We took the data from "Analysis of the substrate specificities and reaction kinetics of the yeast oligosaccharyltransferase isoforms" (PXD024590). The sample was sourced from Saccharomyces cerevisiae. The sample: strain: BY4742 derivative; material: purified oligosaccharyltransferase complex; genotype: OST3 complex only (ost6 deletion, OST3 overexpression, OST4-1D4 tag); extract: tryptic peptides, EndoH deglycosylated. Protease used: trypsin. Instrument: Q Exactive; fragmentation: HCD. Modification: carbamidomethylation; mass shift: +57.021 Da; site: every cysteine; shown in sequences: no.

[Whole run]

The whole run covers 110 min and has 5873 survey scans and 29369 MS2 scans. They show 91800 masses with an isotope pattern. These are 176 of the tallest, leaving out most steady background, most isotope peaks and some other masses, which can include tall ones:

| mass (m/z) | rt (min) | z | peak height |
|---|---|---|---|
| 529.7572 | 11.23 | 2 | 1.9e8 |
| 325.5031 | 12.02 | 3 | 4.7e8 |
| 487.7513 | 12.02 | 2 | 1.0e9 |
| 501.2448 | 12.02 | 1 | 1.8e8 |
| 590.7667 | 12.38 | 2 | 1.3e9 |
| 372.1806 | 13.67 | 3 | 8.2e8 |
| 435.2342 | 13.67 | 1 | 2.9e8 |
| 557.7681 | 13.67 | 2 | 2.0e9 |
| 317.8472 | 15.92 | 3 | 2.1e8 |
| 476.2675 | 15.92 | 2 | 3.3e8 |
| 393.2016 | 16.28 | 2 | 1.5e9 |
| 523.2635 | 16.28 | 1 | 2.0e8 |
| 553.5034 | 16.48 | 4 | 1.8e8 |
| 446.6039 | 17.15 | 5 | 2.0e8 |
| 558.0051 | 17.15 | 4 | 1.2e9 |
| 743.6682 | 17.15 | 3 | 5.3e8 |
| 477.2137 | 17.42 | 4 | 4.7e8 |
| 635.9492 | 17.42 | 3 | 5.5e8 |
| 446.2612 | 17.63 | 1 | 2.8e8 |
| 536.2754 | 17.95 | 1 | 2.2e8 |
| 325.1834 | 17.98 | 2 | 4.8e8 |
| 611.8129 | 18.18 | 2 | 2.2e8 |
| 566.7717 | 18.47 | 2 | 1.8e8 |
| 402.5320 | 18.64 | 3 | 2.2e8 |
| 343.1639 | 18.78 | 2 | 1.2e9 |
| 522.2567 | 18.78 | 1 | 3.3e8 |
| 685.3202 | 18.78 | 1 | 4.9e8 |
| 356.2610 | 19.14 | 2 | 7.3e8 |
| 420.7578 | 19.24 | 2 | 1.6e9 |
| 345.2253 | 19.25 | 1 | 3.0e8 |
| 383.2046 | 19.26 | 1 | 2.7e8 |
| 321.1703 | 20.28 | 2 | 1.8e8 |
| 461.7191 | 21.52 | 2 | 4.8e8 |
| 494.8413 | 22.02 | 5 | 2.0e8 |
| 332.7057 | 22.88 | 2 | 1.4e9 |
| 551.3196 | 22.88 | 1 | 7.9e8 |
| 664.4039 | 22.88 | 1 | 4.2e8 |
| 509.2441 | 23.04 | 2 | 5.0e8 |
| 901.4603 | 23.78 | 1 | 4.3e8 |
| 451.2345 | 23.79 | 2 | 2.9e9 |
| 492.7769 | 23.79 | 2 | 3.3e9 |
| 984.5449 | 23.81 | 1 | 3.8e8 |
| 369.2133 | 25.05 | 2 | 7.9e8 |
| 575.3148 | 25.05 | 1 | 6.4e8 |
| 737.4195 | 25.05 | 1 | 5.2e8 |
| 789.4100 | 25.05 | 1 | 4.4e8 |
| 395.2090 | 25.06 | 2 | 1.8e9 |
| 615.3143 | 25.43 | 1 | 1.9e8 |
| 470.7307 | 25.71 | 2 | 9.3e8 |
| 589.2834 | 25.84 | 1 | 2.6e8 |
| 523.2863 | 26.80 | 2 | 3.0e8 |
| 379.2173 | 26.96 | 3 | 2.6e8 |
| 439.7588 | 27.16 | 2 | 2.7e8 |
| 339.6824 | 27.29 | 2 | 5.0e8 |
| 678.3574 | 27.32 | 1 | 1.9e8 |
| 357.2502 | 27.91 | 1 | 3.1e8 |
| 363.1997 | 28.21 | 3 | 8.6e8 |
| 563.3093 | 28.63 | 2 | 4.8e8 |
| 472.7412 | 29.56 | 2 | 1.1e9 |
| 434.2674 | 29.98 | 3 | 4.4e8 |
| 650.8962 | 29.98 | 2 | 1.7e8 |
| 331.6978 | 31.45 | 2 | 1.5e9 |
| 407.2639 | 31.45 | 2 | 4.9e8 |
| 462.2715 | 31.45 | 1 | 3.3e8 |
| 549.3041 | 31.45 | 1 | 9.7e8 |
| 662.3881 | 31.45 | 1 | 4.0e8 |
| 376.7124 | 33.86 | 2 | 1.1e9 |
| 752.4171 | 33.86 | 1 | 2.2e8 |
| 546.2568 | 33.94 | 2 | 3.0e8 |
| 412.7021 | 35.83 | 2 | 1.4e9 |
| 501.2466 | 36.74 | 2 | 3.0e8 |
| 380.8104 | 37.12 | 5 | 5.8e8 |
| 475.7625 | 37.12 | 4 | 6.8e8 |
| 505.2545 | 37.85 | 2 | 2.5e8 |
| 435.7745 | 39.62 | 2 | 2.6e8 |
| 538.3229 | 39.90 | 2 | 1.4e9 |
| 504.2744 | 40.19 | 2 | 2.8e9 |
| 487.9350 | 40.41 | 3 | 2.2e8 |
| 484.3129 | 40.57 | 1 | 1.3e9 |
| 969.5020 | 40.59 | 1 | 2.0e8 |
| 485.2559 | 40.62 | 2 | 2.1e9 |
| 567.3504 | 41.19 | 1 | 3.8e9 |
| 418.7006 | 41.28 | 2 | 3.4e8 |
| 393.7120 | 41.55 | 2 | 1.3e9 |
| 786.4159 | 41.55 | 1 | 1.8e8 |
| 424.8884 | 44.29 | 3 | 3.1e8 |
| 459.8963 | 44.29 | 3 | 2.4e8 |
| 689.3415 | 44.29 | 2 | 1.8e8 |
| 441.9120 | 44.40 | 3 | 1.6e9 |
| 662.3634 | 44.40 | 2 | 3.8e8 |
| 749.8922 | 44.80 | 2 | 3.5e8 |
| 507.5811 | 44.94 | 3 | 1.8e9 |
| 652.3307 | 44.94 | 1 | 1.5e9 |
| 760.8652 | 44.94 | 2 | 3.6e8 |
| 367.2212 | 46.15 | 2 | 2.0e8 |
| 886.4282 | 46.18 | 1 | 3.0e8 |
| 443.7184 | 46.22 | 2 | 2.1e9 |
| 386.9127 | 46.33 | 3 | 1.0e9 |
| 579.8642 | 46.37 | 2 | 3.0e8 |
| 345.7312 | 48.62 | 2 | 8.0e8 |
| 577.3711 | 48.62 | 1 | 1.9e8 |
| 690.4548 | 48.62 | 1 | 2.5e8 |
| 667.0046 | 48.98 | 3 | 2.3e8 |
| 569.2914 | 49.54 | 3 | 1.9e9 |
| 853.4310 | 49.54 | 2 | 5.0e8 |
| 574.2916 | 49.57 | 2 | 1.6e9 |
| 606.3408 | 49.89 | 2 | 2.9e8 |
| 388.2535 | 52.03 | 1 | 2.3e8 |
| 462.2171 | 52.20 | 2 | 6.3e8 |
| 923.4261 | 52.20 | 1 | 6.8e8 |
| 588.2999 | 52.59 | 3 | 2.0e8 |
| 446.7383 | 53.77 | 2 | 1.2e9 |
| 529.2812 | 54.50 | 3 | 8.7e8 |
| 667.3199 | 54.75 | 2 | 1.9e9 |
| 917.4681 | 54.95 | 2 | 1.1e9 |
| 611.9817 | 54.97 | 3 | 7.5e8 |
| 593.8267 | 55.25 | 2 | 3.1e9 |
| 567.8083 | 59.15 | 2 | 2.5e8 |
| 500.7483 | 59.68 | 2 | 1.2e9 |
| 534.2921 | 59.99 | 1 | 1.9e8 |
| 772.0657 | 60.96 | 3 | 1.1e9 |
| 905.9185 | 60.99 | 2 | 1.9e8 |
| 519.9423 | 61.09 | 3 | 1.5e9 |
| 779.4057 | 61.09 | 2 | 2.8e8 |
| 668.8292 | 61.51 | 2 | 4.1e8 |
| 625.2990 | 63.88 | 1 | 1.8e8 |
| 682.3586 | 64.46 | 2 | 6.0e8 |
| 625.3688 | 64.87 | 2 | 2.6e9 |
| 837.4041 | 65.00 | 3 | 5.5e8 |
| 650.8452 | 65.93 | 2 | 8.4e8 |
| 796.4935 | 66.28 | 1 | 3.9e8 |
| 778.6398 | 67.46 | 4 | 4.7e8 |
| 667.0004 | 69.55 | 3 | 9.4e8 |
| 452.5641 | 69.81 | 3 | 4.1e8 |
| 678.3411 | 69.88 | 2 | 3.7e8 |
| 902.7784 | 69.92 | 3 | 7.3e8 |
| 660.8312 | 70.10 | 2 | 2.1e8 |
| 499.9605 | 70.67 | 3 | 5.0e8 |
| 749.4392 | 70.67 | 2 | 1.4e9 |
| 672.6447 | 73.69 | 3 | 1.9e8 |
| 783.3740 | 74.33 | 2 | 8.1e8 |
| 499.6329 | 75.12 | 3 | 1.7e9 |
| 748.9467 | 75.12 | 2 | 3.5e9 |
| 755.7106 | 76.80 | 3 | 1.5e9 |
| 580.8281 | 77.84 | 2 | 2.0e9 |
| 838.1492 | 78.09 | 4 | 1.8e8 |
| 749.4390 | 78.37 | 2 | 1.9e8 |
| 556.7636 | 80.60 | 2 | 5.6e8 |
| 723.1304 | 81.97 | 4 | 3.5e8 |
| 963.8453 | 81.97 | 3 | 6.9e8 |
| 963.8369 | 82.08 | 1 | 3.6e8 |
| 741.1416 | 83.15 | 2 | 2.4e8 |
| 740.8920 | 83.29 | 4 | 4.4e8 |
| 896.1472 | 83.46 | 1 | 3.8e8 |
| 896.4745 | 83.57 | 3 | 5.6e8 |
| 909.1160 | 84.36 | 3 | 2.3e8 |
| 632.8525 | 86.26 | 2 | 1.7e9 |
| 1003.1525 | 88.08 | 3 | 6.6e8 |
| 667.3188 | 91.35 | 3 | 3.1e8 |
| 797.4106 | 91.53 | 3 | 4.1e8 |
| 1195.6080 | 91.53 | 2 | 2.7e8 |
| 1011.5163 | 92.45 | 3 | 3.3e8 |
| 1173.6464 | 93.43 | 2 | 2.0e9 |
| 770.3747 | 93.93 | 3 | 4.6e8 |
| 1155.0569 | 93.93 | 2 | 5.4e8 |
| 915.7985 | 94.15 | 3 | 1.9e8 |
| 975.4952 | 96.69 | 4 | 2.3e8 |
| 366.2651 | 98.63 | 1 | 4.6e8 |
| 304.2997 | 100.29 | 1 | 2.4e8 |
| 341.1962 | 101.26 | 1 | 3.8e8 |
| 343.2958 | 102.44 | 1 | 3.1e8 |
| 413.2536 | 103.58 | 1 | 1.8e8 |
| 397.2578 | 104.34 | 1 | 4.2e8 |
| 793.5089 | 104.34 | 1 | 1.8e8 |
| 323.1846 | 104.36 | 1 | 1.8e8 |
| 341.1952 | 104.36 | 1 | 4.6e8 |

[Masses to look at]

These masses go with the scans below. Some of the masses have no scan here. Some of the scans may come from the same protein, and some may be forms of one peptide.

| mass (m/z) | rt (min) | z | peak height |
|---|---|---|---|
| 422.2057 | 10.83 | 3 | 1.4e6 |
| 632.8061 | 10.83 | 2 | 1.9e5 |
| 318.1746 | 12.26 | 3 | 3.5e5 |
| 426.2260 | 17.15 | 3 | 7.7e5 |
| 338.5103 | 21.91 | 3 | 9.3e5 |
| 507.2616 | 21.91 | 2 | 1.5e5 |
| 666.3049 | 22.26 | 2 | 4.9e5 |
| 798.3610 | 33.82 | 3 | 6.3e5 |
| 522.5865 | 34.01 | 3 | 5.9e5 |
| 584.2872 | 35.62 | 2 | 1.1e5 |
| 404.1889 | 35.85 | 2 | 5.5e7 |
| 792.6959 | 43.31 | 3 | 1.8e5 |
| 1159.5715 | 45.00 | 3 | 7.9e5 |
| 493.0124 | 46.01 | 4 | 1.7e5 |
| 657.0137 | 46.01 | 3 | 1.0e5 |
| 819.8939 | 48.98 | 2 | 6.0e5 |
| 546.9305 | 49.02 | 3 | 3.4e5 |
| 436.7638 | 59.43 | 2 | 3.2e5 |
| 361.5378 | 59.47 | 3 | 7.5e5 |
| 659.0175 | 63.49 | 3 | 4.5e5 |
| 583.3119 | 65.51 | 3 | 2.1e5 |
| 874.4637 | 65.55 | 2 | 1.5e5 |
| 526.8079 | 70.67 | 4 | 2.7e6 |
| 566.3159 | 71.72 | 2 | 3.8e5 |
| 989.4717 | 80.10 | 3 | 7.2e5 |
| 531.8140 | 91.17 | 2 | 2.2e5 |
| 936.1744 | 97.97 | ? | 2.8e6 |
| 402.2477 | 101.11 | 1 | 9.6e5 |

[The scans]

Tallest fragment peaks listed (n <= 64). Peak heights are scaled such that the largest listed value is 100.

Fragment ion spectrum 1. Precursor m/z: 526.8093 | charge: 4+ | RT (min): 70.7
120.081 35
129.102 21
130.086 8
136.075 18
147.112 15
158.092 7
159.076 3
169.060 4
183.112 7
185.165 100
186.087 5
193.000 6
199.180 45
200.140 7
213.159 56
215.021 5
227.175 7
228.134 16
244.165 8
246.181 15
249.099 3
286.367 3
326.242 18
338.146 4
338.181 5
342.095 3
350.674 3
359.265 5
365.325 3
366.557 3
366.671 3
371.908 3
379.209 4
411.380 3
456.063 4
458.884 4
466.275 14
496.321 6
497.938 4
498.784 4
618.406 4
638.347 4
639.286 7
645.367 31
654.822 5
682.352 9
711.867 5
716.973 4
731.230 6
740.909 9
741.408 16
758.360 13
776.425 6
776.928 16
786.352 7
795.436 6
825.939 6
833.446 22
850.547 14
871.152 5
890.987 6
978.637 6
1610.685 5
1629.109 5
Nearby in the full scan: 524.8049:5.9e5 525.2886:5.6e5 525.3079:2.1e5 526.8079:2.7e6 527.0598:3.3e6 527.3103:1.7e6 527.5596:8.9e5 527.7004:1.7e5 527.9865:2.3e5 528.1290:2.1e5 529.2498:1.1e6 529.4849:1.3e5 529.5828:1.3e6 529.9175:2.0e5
Fragment matches: 147.112 -> y1 +K | 246.181 -> y2 +V | 359.265 -> y3 +I | 496.321 -> y4 +H | 850.547 -> y7 +LLQ | 978.637 -> y8 +K | 776.425 -> y14^2+ | 833.446 -> y15^2+ +N | 213.159 -> b2 +IV | 326.242 -> b3 +L | 129.102 -> y1-H2O | 130.086 -> y1-NH3 | 185.165 -> a2 | 379.209 -> int(LQH)
Potential peptides:
  IVLLNASNEGDKLLQHIVK, probability 99%

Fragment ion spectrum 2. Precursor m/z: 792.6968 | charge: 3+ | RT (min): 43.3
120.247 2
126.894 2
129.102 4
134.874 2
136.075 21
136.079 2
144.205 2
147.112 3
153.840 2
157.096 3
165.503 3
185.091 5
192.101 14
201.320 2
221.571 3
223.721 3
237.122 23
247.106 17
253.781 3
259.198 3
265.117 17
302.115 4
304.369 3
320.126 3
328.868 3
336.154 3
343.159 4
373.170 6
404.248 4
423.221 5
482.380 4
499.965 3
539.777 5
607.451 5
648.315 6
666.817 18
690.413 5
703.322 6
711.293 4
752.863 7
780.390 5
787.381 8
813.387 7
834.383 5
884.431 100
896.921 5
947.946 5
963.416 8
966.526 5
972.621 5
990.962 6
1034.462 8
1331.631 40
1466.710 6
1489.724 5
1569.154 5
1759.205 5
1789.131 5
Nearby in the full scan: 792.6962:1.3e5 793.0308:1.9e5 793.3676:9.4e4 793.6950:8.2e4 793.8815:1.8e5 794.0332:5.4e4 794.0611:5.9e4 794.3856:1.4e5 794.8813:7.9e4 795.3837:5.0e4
Fragment matches: 147.112 -> y1 +K | 404.248 -> y3 +KE | 648.315 -> y5 +DE | 834.383 -> y7 +AD | 963.416 -> y8 +E | 1034.462 -> y9 +A | 1331.631 -> y12 +PSL | 896.921 -> y17^2+ | 990.962 -> y19^2+ +ST | 265.117 -> b2 +YT | 129.102 -> y1-H2O | 373.170 -> y6-H2O^2+ | 247.106 -> b2-H2O | 237.122 -> a2 | 302.115 -> int(TMS-H2O) | 320.126 -> int(TMS) | 136.075 -> imm. Y
Potential peptides:
  YTMSTTSTTAPSLAEADDEKEK, probability 90%

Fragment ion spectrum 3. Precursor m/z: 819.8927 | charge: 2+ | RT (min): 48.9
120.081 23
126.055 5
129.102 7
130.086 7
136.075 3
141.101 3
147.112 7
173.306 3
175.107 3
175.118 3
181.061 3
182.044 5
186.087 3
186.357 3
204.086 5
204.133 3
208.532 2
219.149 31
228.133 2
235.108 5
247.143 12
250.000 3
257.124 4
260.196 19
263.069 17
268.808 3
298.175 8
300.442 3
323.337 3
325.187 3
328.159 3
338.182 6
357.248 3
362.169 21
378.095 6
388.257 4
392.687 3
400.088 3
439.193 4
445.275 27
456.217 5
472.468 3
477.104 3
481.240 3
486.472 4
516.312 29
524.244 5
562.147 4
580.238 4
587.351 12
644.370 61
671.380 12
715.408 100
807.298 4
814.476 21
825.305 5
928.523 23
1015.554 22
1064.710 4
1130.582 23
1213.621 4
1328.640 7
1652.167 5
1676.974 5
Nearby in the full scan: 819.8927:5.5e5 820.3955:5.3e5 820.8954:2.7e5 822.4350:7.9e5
Fragment matches: 147.112 -> y1 +K | 260.196 -> y2 +I | 388.257 -> y3 +Q | 445.275 -> y4 +G | 516.312 -> y5 +A | 587.351 -> y6 +A | 644.370 -> y7 +G | 715.408 -> y8 +A | 814.476 -> y9 +V | 928.523 -> y10 +N | 1015.554 -> y11 +S | 1130.582 -> y12 +D | 247.143 -> b2 +VF | 362.169 -> b3 +D | 825.305 -> b7 | 129.102 -> y1-H2O | 130.086 -> y1-NH3 | 1213.621 -> y13-CH4SO | 1328.640 -> y14-CH4SO | 807.298 -> b7-H2O | 219.149 -> a2 | 186.087 -> int(GQ) | 228.133 -> int(VAG) | 257.124 -> int(AGQ) | 263.069 -> int(DM[Oxidation]) | 328.159 -> int(AAGQ) | 378.095 -> int(DM[Oxidation]D) | 120.081 -> imm. F
Potential peptides:
  VFDM[Oxidation]DSNVAGAAGQIK, probability 99%

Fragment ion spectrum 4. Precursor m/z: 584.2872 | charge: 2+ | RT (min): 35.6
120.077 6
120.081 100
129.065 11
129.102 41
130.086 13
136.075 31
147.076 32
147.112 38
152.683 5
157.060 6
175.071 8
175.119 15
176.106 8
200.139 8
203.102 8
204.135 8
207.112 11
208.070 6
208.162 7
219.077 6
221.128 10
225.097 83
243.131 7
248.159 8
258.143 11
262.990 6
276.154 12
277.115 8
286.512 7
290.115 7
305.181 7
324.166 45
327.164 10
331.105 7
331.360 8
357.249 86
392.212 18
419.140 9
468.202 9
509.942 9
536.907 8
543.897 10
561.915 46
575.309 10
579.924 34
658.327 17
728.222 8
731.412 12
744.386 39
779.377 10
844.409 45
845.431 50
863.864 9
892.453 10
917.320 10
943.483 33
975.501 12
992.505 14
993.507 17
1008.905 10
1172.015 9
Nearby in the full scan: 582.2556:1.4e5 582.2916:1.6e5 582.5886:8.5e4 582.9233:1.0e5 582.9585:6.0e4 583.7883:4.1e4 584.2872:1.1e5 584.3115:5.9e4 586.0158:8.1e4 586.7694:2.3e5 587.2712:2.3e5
Fragment matches: 147.112 -> y1 +K | 658.327 -> y6 | 844.409 -> y7 +W | 943.483 -> y8 +V | 225.097 -> b2 +SH | 324.166 -> b3 +V | 129.102 -> y1-H2O | 130.086 -> y1-NH3
Potential peptides:
  SHVWGPNGWK, probability 75%
  anything else, probability 25%

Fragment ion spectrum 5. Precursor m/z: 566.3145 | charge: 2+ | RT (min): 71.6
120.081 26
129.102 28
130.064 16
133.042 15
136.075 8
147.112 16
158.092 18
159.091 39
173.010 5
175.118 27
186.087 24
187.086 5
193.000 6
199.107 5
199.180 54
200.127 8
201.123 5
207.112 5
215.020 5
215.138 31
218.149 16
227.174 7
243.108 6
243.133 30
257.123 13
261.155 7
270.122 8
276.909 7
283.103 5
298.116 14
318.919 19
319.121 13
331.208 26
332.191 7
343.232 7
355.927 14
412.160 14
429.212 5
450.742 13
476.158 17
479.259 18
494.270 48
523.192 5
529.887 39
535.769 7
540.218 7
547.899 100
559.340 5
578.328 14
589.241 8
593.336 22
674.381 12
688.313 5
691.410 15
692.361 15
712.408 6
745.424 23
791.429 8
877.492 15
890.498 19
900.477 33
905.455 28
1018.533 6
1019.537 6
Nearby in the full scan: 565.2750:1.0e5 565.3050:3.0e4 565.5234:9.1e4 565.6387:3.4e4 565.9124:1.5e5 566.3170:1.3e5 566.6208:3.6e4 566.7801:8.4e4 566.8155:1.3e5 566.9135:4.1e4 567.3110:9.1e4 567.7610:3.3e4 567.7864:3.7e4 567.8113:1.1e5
Fragment matches: 147.112 -> y1 +K | 218.149 -> y2 +A | 559.340 -> y5 +ELV | 745.424 -> y6 +W | 905.455 -> y7 +C | 1018.533 -> y8 +L | 227.174 -> b2 +IL | 129.102 -> y1-H2O | 201.123 -> y2-NH3 | 199.180 -> a2 | 133.042 -> imm. C(cam) | 159.091 -> imm. W | 1019.537 -> y8 isotope
Potential peptides:
  ILCWELVAK, probability 99%

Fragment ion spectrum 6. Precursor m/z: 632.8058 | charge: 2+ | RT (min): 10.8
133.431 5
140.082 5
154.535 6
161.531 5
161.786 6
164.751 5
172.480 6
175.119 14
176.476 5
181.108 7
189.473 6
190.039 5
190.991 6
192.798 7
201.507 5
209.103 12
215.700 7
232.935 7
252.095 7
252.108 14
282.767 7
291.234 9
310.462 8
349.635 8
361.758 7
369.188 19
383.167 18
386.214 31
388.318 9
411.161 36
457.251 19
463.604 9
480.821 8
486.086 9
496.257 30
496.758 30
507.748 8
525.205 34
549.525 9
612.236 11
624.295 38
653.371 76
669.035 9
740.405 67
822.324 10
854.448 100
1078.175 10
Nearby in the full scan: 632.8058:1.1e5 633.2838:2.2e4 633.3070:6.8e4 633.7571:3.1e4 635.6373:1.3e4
Fragment matches: 175.119 -> y1 +R | 386.214 -> y3 +PN | 457.251 -> y4 +A | 653.371 -> y6 +PV | 740.405 -> y7 +S | 854.448 -> y8 +N | 496.257 -> y9^2+ +H | 411.161 -> b4 | 525.205 -> b5 +N | 612.236 -> b6 +S | 369.188 -> y3-NH3 | 383.167 -> a4 | 624.295 -> prec-NH3^2+ | 181.108 -> int(AH-CO) | 209.103 -> int(AH) | 252.108 -> int(HN) | 496.758 -> y9^2+ isotope
Potential peptides:
  DSAHNSPVAPNR, probability 99%

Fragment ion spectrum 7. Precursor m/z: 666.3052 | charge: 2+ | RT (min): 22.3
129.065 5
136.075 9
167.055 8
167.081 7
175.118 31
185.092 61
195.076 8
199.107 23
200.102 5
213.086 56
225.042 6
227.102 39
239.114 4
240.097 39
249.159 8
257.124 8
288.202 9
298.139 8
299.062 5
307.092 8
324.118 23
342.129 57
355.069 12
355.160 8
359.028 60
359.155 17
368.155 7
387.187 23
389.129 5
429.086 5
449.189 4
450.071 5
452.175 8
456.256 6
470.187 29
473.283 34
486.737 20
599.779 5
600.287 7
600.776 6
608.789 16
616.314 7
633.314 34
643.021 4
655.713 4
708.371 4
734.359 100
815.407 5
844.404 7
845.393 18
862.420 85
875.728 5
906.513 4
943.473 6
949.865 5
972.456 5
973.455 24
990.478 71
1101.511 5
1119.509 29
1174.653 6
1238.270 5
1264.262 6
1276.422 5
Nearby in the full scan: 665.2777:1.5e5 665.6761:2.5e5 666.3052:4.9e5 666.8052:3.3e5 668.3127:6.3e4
Fragment matches: 175.118 -> y1 +R | 288.202 -> y2 +L | 473.283 -> y4 +GQ | 633.314 -> y5 +C | 734.359 -> y6 +T | 862.420 -> y7 +Q | 990.478 -> y8 +Q | 1119.509 -> y9 +E | 608.789 -> y10^2+ +P | 213.086 -> b2 +DP | 342.129 -> b3 +E | 470.187 -> b4 +Q | 456.256 -> y4-NH3 | 844.404 -> y7-H2O | 845.393 -> y7-NH3 | 973.455 -> y8-NH3 | 486.737 -> y8-H2O^2+ | 1101.511 -> y9-H2O | 599.779 -> y10-H2O^2+ | 195.076 -> b2-H2O | 324.118 -> b3-H2O | 452.175 -> b4-H2O | 185.092 -> a2 | 199.107 -> int(PE-CO) | 227.102 -> int(PE) | 257.124 -> int(QQ) | 355.160 -> int(PEQ)
Potential peptides:
  DPEQQTCGQLR, probability 99%

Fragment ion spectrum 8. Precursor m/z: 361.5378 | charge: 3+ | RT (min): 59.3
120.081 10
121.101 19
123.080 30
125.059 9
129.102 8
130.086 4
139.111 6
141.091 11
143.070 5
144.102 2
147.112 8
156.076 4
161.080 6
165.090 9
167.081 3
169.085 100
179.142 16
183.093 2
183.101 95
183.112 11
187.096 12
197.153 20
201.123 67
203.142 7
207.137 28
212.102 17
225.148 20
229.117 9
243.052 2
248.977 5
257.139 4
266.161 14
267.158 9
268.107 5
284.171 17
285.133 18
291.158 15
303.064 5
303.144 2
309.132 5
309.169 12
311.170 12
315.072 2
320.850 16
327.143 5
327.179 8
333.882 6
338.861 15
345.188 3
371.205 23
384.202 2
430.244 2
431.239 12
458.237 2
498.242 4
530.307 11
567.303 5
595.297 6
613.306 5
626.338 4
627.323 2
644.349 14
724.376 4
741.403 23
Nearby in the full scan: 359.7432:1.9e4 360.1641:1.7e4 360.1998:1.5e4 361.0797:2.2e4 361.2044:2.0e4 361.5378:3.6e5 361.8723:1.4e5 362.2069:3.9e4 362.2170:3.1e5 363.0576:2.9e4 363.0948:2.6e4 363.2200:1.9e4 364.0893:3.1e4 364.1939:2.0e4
Fragment matches: 147.112 -> y1 +K | 284.171 -> y2 +H | 431.239 -> y3 +F | 530.307 -> y4 +V | 644.349 -> y5 +N | 741.403 -> y6 +P | 371.205 -> y6^2+ | 229.117 -> b2 +LD | 129.102 -> y1-H2O | 130.086 -> y1-NH3 | 266.161 -> y2-H2O | 627.323 -> y5-NH3 | 724.376 -> y6-NH3 | 201.123 -> a2 | 311.170 -> int(PNV) | 384.202 -> int(VFH) | 458.237 -> int(PNVF) | 498.242 -> int(NVFH) | 595.297 -> int(PNVFH) | 120.081 -> imm. F
Potential peptides:
  LDLPNVFHK, probability 99%

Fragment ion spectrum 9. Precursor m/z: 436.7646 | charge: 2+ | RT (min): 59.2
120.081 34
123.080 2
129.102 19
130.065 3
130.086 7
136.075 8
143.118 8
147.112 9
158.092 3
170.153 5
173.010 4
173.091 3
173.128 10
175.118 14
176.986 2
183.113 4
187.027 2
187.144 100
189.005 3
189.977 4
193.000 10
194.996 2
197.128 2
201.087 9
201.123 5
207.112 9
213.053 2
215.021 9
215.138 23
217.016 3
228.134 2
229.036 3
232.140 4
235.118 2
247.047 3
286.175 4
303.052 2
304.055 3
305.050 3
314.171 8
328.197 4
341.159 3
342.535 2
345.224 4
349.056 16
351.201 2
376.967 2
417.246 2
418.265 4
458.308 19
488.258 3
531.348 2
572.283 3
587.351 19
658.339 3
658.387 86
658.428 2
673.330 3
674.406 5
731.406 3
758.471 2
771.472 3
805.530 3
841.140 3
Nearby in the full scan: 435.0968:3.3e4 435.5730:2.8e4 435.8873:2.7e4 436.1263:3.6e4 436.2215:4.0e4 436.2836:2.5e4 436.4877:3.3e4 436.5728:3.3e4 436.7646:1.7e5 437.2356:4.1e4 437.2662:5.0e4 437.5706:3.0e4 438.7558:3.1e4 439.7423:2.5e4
Fragment matches: 175.118 -> y1 +R | 232.140 -> y2 +G | 345.224 -> y3 +L | 458.308 -> y4 +L | 587.351 -> y5 +E | 658.387 -> y6 +A | 771.472 -> y7 +L | 215.138 -> b2 +TL | 286.175 -> b3 +A | 158.092 -> y1-NH3 | 328.197 -> y3-NH3 | 197.128 -> b2-H2O | 187.144 -> a2 | 173.091 -> int(AE-CO) | 201.087 -> int(AE) | 314.171 -> int(LAE)
Potential peptides:
  TLAELLGR, probability 99%

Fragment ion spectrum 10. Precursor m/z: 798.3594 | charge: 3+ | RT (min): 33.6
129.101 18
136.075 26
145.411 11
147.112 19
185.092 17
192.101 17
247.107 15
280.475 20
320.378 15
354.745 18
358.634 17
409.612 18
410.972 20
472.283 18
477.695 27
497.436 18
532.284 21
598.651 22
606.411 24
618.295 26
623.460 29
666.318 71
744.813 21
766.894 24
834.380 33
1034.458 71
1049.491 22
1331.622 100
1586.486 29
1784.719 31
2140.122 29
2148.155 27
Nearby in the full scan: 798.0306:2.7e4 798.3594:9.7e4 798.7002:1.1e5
Fragment matches: 147.112 -> y1 +K | 834.380 -> y7 | 1034.458 -> y9 +AE | 1331.622 -> y12 +PSL | 666.318 -> y12^2+ | 129.101 -> y1-H2O | 247.107 -> b2-H2O | 136.075 -> imm. Y
Potential peptides:
  YTM[Oxidation]STTSTTAPSLAEADDEKEK via the M+1 peak, probability 60%
  anything else, probability 40%

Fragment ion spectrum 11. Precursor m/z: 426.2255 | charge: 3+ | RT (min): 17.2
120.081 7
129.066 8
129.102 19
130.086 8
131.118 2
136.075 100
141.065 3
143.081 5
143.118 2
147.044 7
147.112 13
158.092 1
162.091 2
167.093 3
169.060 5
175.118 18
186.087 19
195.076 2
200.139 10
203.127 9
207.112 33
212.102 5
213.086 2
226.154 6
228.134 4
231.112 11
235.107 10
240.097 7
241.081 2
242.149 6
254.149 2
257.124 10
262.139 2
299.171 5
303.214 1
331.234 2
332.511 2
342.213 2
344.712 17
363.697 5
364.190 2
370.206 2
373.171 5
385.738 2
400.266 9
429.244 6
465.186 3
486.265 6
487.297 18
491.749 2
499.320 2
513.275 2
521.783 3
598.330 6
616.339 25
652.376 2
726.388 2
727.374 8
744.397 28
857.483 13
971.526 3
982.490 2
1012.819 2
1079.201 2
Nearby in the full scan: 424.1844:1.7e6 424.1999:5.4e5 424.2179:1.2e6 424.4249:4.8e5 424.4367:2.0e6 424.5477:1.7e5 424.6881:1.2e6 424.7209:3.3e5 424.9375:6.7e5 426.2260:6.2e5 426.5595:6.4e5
Fragment matches: 175.118 -> y1 +R | 303.214 -> y2 +K | 400.266 -> y3 +P | 487.297 -> y4 +S | 616.339 -> y5 +E | 744.397 -> y6 +Q | 857.483 -> y7 +L | 429.244 -> y7^2+ | 971.526 -> y8 +N | 486.265 -> y8^2+ | 521.783 -> y9^2+ +A | 235.107 -> b2 +YA | 158.092 -> y1-NH3 | 598.330 -> y5-H2O | 726.388 -> y6-H2O | 727.374 -> y6-NH3 | 363.697 -> y6-H2O^2+ | 364.190 -> y6-NH3^2+ | 513.275 -> y9-NH3^2+ | 207.112 -> a2 | 143.081 -> int(AA) | 186.087 -> int(AN) | 200.139 -> int(NL-CO) | 226.154 -> int(PK) | 228.134 -> int(NL) | 242.149 -> int(LQ) | 257.124 -> int(AAN) | 299.171 -> int(ANL) | 370.206 -> int(AANL) | 136.075 -> imm. Y
Potential peptides:
  YAANLQESPKR, probability 99%

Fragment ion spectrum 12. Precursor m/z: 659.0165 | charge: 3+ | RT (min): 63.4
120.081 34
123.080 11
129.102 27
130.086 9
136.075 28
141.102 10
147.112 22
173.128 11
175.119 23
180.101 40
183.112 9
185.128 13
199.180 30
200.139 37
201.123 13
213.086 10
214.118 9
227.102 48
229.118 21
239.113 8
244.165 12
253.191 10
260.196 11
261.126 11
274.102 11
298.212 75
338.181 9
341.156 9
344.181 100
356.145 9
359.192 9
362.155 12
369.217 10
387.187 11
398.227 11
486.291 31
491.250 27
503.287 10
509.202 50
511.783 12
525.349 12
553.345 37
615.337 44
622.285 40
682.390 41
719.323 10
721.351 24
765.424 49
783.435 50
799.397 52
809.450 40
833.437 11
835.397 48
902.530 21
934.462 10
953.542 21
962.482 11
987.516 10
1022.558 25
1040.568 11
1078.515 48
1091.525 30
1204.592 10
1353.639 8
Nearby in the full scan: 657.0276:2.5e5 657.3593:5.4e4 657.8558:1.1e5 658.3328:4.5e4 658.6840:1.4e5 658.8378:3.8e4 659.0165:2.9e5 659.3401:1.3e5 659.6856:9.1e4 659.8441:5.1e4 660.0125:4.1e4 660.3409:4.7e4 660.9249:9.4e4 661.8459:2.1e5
Fragment matches: 147.112 -> y1 +K | 509.202 -> y4 +CSD | 622.285 -> y5 +I | 721.351 -> y6 +V | 835.397 -> y7 +N | 934.462 -> y8 +V | 1078.515 -> y10 +GS | 553.345 -> b5 | 682.390 -> b6 +E | 783.435 -> b7 +T | 953.542 -> b9 +LG | 1040.568 -> b10 +S | 129.102 -> y1-H2O | 130.086 -> y1-NH3 | 175.119 -> b3-H2O^2+ | 765.424 -> b7-H2O | 1022.558 -> b10-H2O | 511.783 -> b10-H2O^2+ | 525.349 -> a5 | 987.516 -> prec^2+ | 344.181 -> int(ETL) | 359.192 -> int(TLGS)
Potential peptides:
  RLPSVETLGSVNVICSDK via the M+1 peak, probability 99%

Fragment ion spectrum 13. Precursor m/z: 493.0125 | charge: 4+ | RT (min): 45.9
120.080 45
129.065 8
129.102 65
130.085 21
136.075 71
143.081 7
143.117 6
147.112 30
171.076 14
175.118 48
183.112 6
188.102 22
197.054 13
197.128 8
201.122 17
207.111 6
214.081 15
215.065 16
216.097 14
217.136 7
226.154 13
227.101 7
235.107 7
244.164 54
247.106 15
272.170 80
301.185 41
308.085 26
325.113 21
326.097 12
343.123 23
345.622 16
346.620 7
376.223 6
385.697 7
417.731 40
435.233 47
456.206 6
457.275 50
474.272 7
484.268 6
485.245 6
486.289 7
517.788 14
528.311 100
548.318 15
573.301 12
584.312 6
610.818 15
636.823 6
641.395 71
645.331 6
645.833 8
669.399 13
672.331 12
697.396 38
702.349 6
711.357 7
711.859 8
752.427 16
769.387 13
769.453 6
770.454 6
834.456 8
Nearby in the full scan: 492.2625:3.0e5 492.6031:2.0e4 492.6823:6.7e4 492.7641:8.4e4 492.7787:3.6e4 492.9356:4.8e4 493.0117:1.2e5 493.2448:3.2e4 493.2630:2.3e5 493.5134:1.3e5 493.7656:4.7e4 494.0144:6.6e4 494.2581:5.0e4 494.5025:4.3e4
Fragment matches: 175.118 -> y1 +R | 272.170 -> y2 +P | 435.233 -> y3 +Y | 548.318 -> y4 +L | 636.823 -> y11^2+ | 485.245 -> b5 | 584.312 -> b6 +V | 697.396 -> b7 +I | 834.456 -> b8 +H | 417.731 -> b8^2+ | 474.272 -> b9^2+ +L | 517.788 -> b10^2+ +S | 610.818 -> b12^2+ +EG | 711.357 -> b14^2+ +SN | 645.331 -> y5-NH3 | 573.301 -> b11-H2O^2+ | 702.349 -> b14-H2O^2+ | 669.399 -> a7 | 136.075 -> imm. Y | 711.859 -> b14^2+ isotope
Potential peptides:
  RAGEAVIHLSEGSNLYPR, probability 99%

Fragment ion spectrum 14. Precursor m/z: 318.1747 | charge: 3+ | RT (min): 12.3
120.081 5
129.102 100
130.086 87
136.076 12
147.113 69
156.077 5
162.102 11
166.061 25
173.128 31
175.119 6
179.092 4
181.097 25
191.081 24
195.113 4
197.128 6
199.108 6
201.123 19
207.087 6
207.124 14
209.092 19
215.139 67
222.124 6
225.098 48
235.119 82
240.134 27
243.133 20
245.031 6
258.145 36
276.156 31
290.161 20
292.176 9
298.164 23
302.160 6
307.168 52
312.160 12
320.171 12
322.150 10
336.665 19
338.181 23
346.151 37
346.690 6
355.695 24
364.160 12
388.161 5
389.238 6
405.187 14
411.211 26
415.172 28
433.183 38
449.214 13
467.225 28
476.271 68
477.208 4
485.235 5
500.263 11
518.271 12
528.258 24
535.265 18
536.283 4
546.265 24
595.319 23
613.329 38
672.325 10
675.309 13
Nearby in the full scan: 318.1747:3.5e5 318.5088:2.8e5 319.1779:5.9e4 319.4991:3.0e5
Fragment matches: 147.113 -> y1 +K | 276.156 -> y2 +E | 389.238 -> y3 +L | 476.271 -> y4 +S | 613.329 -> y5 +H | 307.168 -> y5^2+ | 355.695 -> y6^2+ +P | 243.133 -> b2 +IE | 129.102 -> y1-H2O | 130.086 -> y1-NH3 | 258.145 -> y2-H2O | 595.319 -> y5-H2O | 298.164 -> y5-H2O^2+ | 346.690 -> y6-H2O^2+ | 411.211 -> y7-H2O^2+ | 546.265 -> b5-H2O | 215.139 -> a2 | 173.128 -> int(SL-CO) | 201.123 -> int(SL) | 207.087 -> int(HS-H2O) | 207.124 -> int(PH-CO) | 225.098 -> int(HS) | 235.119 -> int(PH) | 320.171 -> int(HSL-H2O) | 322.150 -> int(PHS) | 338.181 -> int(HSL) | 346.151 -> int(EPH-H2O) | 364.160 -> int(EPH) | 467.225 -> int(HSLE)
Potential peptides:
  IEPHSLEK, probability 99%

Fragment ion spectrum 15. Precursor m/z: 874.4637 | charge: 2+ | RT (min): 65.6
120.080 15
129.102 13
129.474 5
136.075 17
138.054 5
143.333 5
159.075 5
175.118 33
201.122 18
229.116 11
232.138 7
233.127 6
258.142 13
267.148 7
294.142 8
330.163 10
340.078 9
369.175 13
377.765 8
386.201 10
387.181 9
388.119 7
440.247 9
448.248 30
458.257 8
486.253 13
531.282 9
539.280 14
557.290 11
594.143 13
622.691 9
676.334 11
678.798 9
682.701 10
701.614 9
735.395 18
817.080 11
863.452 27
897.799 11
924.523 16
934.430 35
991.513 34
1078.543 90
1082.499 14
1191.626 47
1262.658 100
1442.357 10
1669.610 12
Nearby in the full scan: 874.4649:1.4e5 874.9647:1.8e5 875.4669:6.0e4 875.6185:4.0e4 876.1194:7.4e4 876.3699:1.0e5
Fragment matches: 175.118 -> y1 +R | 448.248 -> y4 +SSV | 735.395 -> y7 +SSI | 863.452 -> y8 +Q | 991.513 -> y9 +Q | 1078.543 -> y10 +S | 1191.626 -> y11 +L | 1262.658 -> y12 +A | 229.116 -> b2 +DL | 330.163 -> b3 +T | 387.181 -> b4 +G | 486.253 -> b5 +V | 557.290 -> b6 +A | 369.175 -> b4-H2O | 539.280 -> b6-H2O | 201.122 -> a2 | 458.257 -> a5 | 159.075 -> int(TG) | 258.142 -> int(TGV)
Potential peptides:
  DLTGVALSQQSSISSVR, probability 99%

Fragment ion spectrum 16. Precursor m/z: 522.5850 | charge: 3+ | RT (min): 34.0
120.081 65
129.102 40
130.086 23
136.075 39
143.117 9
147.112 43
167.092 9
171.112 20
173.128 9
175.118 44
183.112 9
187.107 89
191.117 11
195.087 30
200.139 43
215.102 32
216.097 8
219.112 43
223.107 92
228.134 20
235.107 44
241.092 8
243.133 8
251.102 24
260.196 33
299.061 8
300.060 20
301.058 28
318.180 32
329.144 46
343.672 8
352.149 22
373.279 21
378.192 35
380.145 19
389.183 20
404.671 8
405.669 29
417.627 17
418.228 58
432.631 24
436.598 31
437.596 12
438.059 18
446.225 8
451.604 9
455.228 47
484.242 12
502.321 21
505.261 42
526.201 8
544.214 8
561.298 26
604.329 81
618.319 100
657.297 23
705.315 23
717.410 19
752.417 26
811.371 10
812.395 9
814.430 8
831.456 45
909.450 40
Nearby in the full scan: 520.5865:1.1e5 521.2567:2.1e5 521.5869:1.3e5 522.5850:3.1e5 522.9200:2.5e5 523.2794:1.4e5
Fragment matches: 175.118 -> y1 +R | 561.298 -> y5 | 618.319 -> y6 +G | 378.192 -> y7^2+ +H | 812.395 -> y8 +G | 909.450 -> y9 +P | 455.228 -> y9^2+ | 484.242 -> y14^3+ | 544.214 -> b5 | 657.297 -> b6 +I | 811.371 -> b8 +PG | 446.225 -> y9-H2O^2+ | 526.201 -> b5-H2O | 235.107 -> a2 | 228.134 -> int(GGI) | 120.081 -> imm. F
Potential peptides:
  DFGHSIPGHGGITDR, probability 99%

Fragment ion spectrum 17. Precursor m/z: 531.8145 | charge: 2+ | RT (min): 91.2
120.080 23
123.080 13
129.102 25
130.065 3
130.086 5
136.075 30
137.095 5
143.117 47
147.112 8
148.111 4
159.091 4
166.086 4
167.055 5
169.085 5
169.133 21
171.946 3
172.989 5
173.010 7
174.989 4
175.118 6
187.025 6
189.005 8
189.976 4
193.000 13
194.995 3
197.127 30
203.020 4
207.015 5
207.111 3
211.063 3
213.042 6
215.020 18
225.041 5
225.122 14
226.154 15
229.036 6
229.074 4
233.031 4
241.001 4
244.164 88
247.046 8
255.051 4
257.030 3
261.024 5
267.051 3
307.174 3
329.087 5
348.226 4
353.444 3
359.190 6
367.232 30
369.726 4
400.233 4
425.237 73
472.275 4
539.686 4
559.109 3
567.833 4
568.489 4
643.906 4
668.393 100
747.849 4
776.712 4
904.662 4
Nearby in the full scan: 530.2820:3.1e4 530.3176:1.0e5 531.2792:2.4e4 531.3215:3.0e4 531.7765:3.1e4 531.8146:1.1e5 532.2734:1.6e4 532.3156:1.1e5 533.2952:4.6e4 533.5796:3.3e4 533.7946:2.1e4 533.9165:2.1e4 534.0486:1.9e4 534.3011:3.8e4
Fragment matches: 147.112 -> y1 +K | 244.164 -> y2 +P | 359.190 -> y3 +D | 472.275 -> y4 +I | 668.393 -> y6 +PV | 225.122 -> b2 +[Gln->pyro-Glu]-QI | 129.102 -> y1-H2O | 130.086 -> y1-NH3 | 226.154 -> y2-H2O | 207.111 -> b2-H2O | 197.127 -> a2 | 367.232 -> int(GIPV) | 425.237 -> int(PVID)
Potential peptides:
  [Gln->pyro-Glu]-QIGIPVIDPK, probability 99%

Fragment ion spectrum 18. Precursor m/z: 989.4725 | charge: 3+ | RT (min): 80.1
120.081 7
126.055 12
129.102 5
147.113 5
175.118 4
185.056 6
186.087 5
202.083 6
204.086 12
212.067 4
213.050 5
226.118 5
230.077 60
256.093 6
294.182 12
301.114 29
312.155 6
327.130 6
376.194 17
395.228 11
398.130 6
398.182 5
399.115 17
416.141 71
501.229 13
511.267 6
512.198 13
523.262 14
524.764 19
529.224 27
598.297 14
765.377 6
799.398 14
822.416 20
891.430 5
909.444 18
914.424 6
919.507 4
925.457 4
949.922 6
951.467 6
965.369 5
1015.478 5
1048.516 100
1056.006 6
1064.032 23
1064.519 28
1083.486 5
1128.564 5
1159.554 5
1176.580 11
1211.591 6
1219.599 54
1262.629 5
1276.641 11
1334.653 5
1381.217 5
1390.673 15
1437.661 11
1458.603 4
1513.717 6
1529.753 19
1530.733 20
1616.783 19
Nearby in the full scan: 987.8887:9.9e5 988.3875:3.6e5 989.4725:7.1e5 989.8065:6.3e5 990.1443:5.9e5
Fragment matches: 175.118 -> y1 +R | 376.194 -> y4 +GSG | 523.262 -> y5 +F | 951.467 -> y9 | 1048.516 -> y10 +P | 524.764 -> y10^2+ | 1176.580 -> y11 +Q | 1529.753 -> y14 +PQQ | 765.377 -> y14^2+ | 1616.783 -> y15 +S | 1064.032 -> y19^2+ | 1219.599 -> y22^2+ +PVD | 230.077 -> b2 +DN | 301.114 -> b3 +A | 416.141 -> b4 +D | 529.224 -> b5 +L | 1437.661 -> b13 | 1159.554 -> y11-NH3 | 925.457 -> y17-NH3^2+ | 212.067 -> b2-H2O | 213.050 -> b2-NH3 | 398.130 -> b4-H2O | 399.115 -> b4-NH3 | 512.198 -> b5-NH3 | 202.083 -> a2 | 501.229 -> a5 | 186.087 -> int(NA) | 226.118 -> int(PQ) | 312.155 -> int(PVD) | 398.182 -> int(PYH) | 511.267 -> int(PYHL) | 598.297 -> int(PYHLS) | 120.081 -> imm. F
Potential peptides:
  DNADLPVDPYHLSPQQQPSNNLFGSGR, probability 99%

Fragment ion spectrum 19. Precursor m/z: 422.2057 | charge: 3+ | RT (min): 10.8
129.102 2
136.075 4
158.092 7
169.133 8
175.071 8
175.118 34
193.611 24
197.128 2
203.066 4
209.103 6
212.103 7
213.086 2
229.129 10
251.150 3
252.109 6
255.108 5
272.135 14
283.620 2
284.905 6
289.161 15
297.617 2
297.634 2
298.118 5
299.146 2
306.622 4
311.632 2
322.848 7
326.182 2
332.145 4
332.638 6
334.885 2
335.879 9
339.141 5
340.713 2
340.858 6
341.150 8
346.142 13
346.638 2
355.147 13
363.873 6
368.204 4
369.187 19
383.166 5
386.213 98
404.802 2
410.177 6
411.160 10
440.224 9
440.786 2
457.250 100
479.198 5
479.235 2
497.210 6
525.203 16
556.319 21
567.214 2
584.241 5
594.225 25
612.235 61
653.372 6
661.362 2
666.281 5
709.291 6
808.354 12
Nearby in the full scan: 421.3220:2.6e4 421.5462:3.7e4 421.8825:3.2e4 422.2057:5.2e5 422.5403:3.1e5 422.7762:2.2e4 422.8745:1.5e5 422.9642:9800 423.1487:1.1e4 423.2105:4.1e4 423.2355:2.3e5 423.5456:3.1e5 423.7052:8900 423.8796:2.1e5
Same neutral mass as scan 6, at another charge and at about the same time. Recurring here: scan 6's b4, b5, b6, y1, y3, y4 and y6.
Fragment matches: 175.118 -> y1 +R | 289.161 -> y2 +N | 386.213 -> y3 +P | 193.611 -> y3^2+ | 457.250 -> y4 +A | 229.129 -> y4^2+ | 556.319 -> y5 +V | 653.372 -> y6 +P | 203.066 -> b2 +DS | 411.160 -> b4 +AH | 525.203 -> b5 +N | 612.235 -> b6 +S | 306.622 -> b6^2+ | 709.291 -> b7 +P | 355.147 -> b7^2+ | 808.354 -> b8 +V | 158.092 -> y1-NH3 | 272.135 -> y2-NH3 | 368.204 -> y3-H2O | 369.187 -> y3-NH3 | 440.224 -> y4-NH3 | 594.225 -> b6-H2O | 297.617 -> b6-H2O^2+ | 346.142 -> b7-H2O^2+ | 346.638 -> b7-NH3^2+ | 175.071 -> a2 | 383.166 -> a4 | 497.210 -> a5 | 584.241 -> a6 | 169.133 -> int(PV-CO) | 197.128 -> int(PV) | 209.103 -> int(AH) | 212.103 -> int(PN) | 252.109 -> int(HN) | 339.141 -> int(HNS) | 410.177 -> int(SAHN)
Potential peptides:
  DSAHNSPVAPNR, probability 99%

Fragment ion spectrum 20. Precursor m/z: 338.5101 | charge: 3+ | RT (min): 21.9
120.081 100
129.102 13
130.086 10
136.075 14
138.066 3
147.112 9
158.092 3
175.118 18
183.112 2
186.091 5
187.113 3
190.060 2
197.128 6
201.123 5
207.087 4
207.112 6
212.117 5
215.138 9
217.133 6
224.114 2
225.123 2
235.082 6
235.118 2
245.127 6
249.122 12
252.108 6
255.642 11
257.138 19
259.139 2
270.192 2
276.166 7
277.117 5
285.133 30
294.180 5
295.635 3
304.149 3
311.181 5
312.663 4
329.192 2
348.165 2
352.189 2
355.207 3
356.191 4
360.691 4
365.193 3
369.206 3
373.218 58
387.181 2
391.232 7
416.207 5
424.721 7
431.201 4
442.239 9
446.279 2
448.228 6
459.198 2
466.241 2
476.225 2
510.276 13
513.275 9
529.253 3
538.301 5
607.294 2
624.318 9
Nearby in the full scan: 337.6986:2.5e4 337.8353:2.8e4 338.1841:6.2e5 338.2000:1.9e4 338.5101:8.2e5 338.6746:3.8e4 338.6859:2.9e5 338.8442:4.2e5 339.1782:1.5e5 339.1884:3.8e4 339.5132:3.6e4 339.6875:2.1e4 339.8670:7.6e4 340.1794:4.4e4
Fragment matches: 175.118 -> y1 +R | 276.166 -> y2 +T | 373.218 -> y3 +P | 187.113 -> y3^2+ | 510.276 -> y4 +H | 255.642 -> y4^2+ | 624.318 -> y5 +N | 312.663 -> y5^2+ | 369.206 -> y6^2+ +L | 277.117 -> b2 +FE | 158.092 -> y1-NH3 | 259.139 -> y2-NH3 | 355.207 -> y3-H2O | 356.191 -> y3-NH3 | 607.294 -> y5-NH3 | 304.149 -> y5-NH3^2+ | 360.691 -> y6-NH3^2+ | 424.721 -> y7-H2O^2+ | 249.122 -> a2 | 224.114 -> int(NH-CO) | 235.118 -> int(HP) | 252.108 -> int(NH) | 365.193 -> int(LNH) | 120.081 -> imm. F
Potential peptides:
  FELNHPTR, probability 99%

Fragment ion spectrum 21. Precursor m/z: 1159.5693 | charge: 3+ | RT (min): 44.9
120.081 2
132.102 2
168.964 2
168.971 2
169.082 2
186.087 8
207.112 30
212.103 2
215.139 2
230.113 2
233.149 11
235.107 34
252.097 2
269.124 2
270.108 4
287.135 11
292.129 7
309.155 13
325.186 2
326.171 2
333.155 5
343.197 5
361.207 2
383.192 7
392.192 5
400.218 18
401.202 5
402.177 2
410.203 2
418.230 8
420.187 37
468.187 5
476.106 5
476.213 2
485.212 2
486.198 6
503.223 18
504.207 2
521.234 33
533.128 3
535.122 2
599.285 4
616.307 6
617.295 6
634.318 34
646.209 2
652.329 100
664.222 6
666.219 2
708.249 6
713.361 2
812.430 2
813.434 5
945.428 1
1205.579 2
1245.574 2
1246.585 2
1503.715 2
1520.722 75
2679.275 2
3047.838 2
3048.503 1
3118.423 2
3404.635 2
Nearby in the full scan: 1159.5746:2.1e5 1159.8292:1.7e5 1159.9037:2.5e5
Fragment matches: nothing assigned
Potential peptides: not identified

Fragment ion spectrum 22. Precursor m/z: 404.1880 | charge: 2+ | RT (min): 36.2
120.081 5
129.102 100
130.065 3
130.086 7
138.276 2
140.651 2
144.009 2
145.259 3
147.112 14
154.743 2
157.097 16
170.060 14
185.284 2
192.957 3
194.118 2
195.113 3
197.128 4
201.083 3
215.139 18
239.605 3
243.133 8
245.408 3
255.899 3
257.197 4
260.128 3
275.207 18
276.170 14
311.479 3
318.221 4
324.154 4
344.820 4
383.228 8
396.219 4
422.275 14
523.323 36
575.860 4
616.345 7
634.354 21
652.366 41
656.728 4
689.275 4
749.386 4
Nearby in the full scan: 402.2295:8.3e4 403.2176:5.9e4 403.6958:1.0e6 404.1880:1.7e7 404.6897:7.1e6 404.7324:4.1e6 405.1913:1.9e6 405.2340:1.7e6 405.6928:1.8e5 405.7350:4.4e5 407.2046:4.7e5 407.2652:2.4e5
Fragment matches: nothing assigned
Potential peptides: not identified

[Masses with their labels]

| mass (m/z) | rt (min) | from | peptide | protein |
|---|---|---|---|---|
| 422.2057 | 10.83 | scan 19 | DSAHNSPVAPNR | CHS2 |
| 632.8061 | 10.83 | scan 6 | DSAHNSPVAPNR | CHS2 |
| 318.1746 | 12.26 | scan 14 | IEPHSLEK | YHR045W |
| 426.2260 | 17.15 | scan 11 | YAANLQESPKR | CHS2 |
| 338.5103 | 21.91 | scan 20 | FELNHPTR | CHS2 |
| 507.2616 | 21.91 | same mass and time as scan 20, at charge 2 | FELNHPTR | CHS2 |
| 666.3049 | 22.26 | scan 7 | DPEQQTCGQLR | CDC1 |
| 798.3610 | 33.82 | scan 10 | YTM[Oxidation]STTSTTAPSLAEADDEKEK via the M+1 peak (uncertain) | CHS2, if the peptide is right |
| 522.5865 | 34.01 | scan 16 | DFGHSIPGHGGITDR | CDS1 |
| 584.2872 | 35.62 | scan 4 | SHVWGPNGWK (uncertain) | CHS2, if the peptide is right |
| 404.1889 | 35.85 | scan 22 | unknown | - |
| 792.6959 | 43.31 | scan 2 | YTMSTTSTTAPSLAEADDEKEK | CHS2 |
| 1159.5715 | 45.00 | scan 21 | unknown | - |
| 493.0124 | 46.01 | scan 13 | RAGEAVIHLSEGSNLYPR | CHS2 |
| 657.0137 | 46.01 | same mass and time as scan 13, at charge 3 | RAGEAVIHLSEGSNLYPR | CHS2 |
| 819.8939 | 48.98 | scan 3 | VFDM[Oxidation]DSNVAGAAGQIK | CHS2 |
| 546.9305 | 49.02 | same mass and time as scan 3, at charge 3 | VFDM[Oxidation]DSNVAGAAGQIK | CHS2 |
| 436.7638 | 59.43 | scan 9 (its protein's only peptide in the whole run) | TLAELLGR | MRP51 (rests on one peptide) |
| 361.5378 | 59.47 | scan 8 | LDLPNVFHK | CHS2 |
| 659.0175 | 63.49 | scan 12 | RLPSVETLGSVNVICSDK via the M+1 peak | PMR1 |
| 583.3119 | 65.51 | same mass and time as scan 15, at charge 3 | DLTGVALSQQSSISSVR | YHR045W |
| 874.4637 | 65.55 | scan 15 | DLTGVALSQQSSISSVR | YHR045W |
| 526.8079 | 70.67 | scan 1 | IVLLNASNEGDKLLQHIVK | NUP133 |
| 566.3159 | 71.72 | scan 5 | ILCWELVAK | CHS2 |
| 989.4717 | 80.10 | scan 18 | DNADLPVDPYHLSPQQQPSNNLFGSGR | CHS2 |
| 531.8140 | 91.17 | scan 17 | [Gln->pyro-Glu]-QIGIPVIDPK | PMR1 |
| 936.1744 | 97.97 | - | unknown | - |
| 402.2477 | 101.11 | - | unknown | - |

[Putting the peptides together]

- Scans 2, 3, 5, 6, 8, 11, 13, 18, 19 and 20: 9 peptides of Chitin synthase 2 (CHS2, P14180). These scans cover residues 81-147, 155-176, 201-208, 457-472, 564-572 and 953-961 of its 963 residues. Scans 4 and 10 may belong here too.
- Scans 12 and 17: 2 peptides of Calcium-transporting ATPase 1 (PMR1, P13586). These scans cover residues 355-372 and 617-626 of its 950 residues.
- Scans 14 and 15: 2 peptides of Putative uncharacterized protein YHR045W (YHR045W, P38775). These scans cover residues 34-50 and 384-391 of its 560 residues.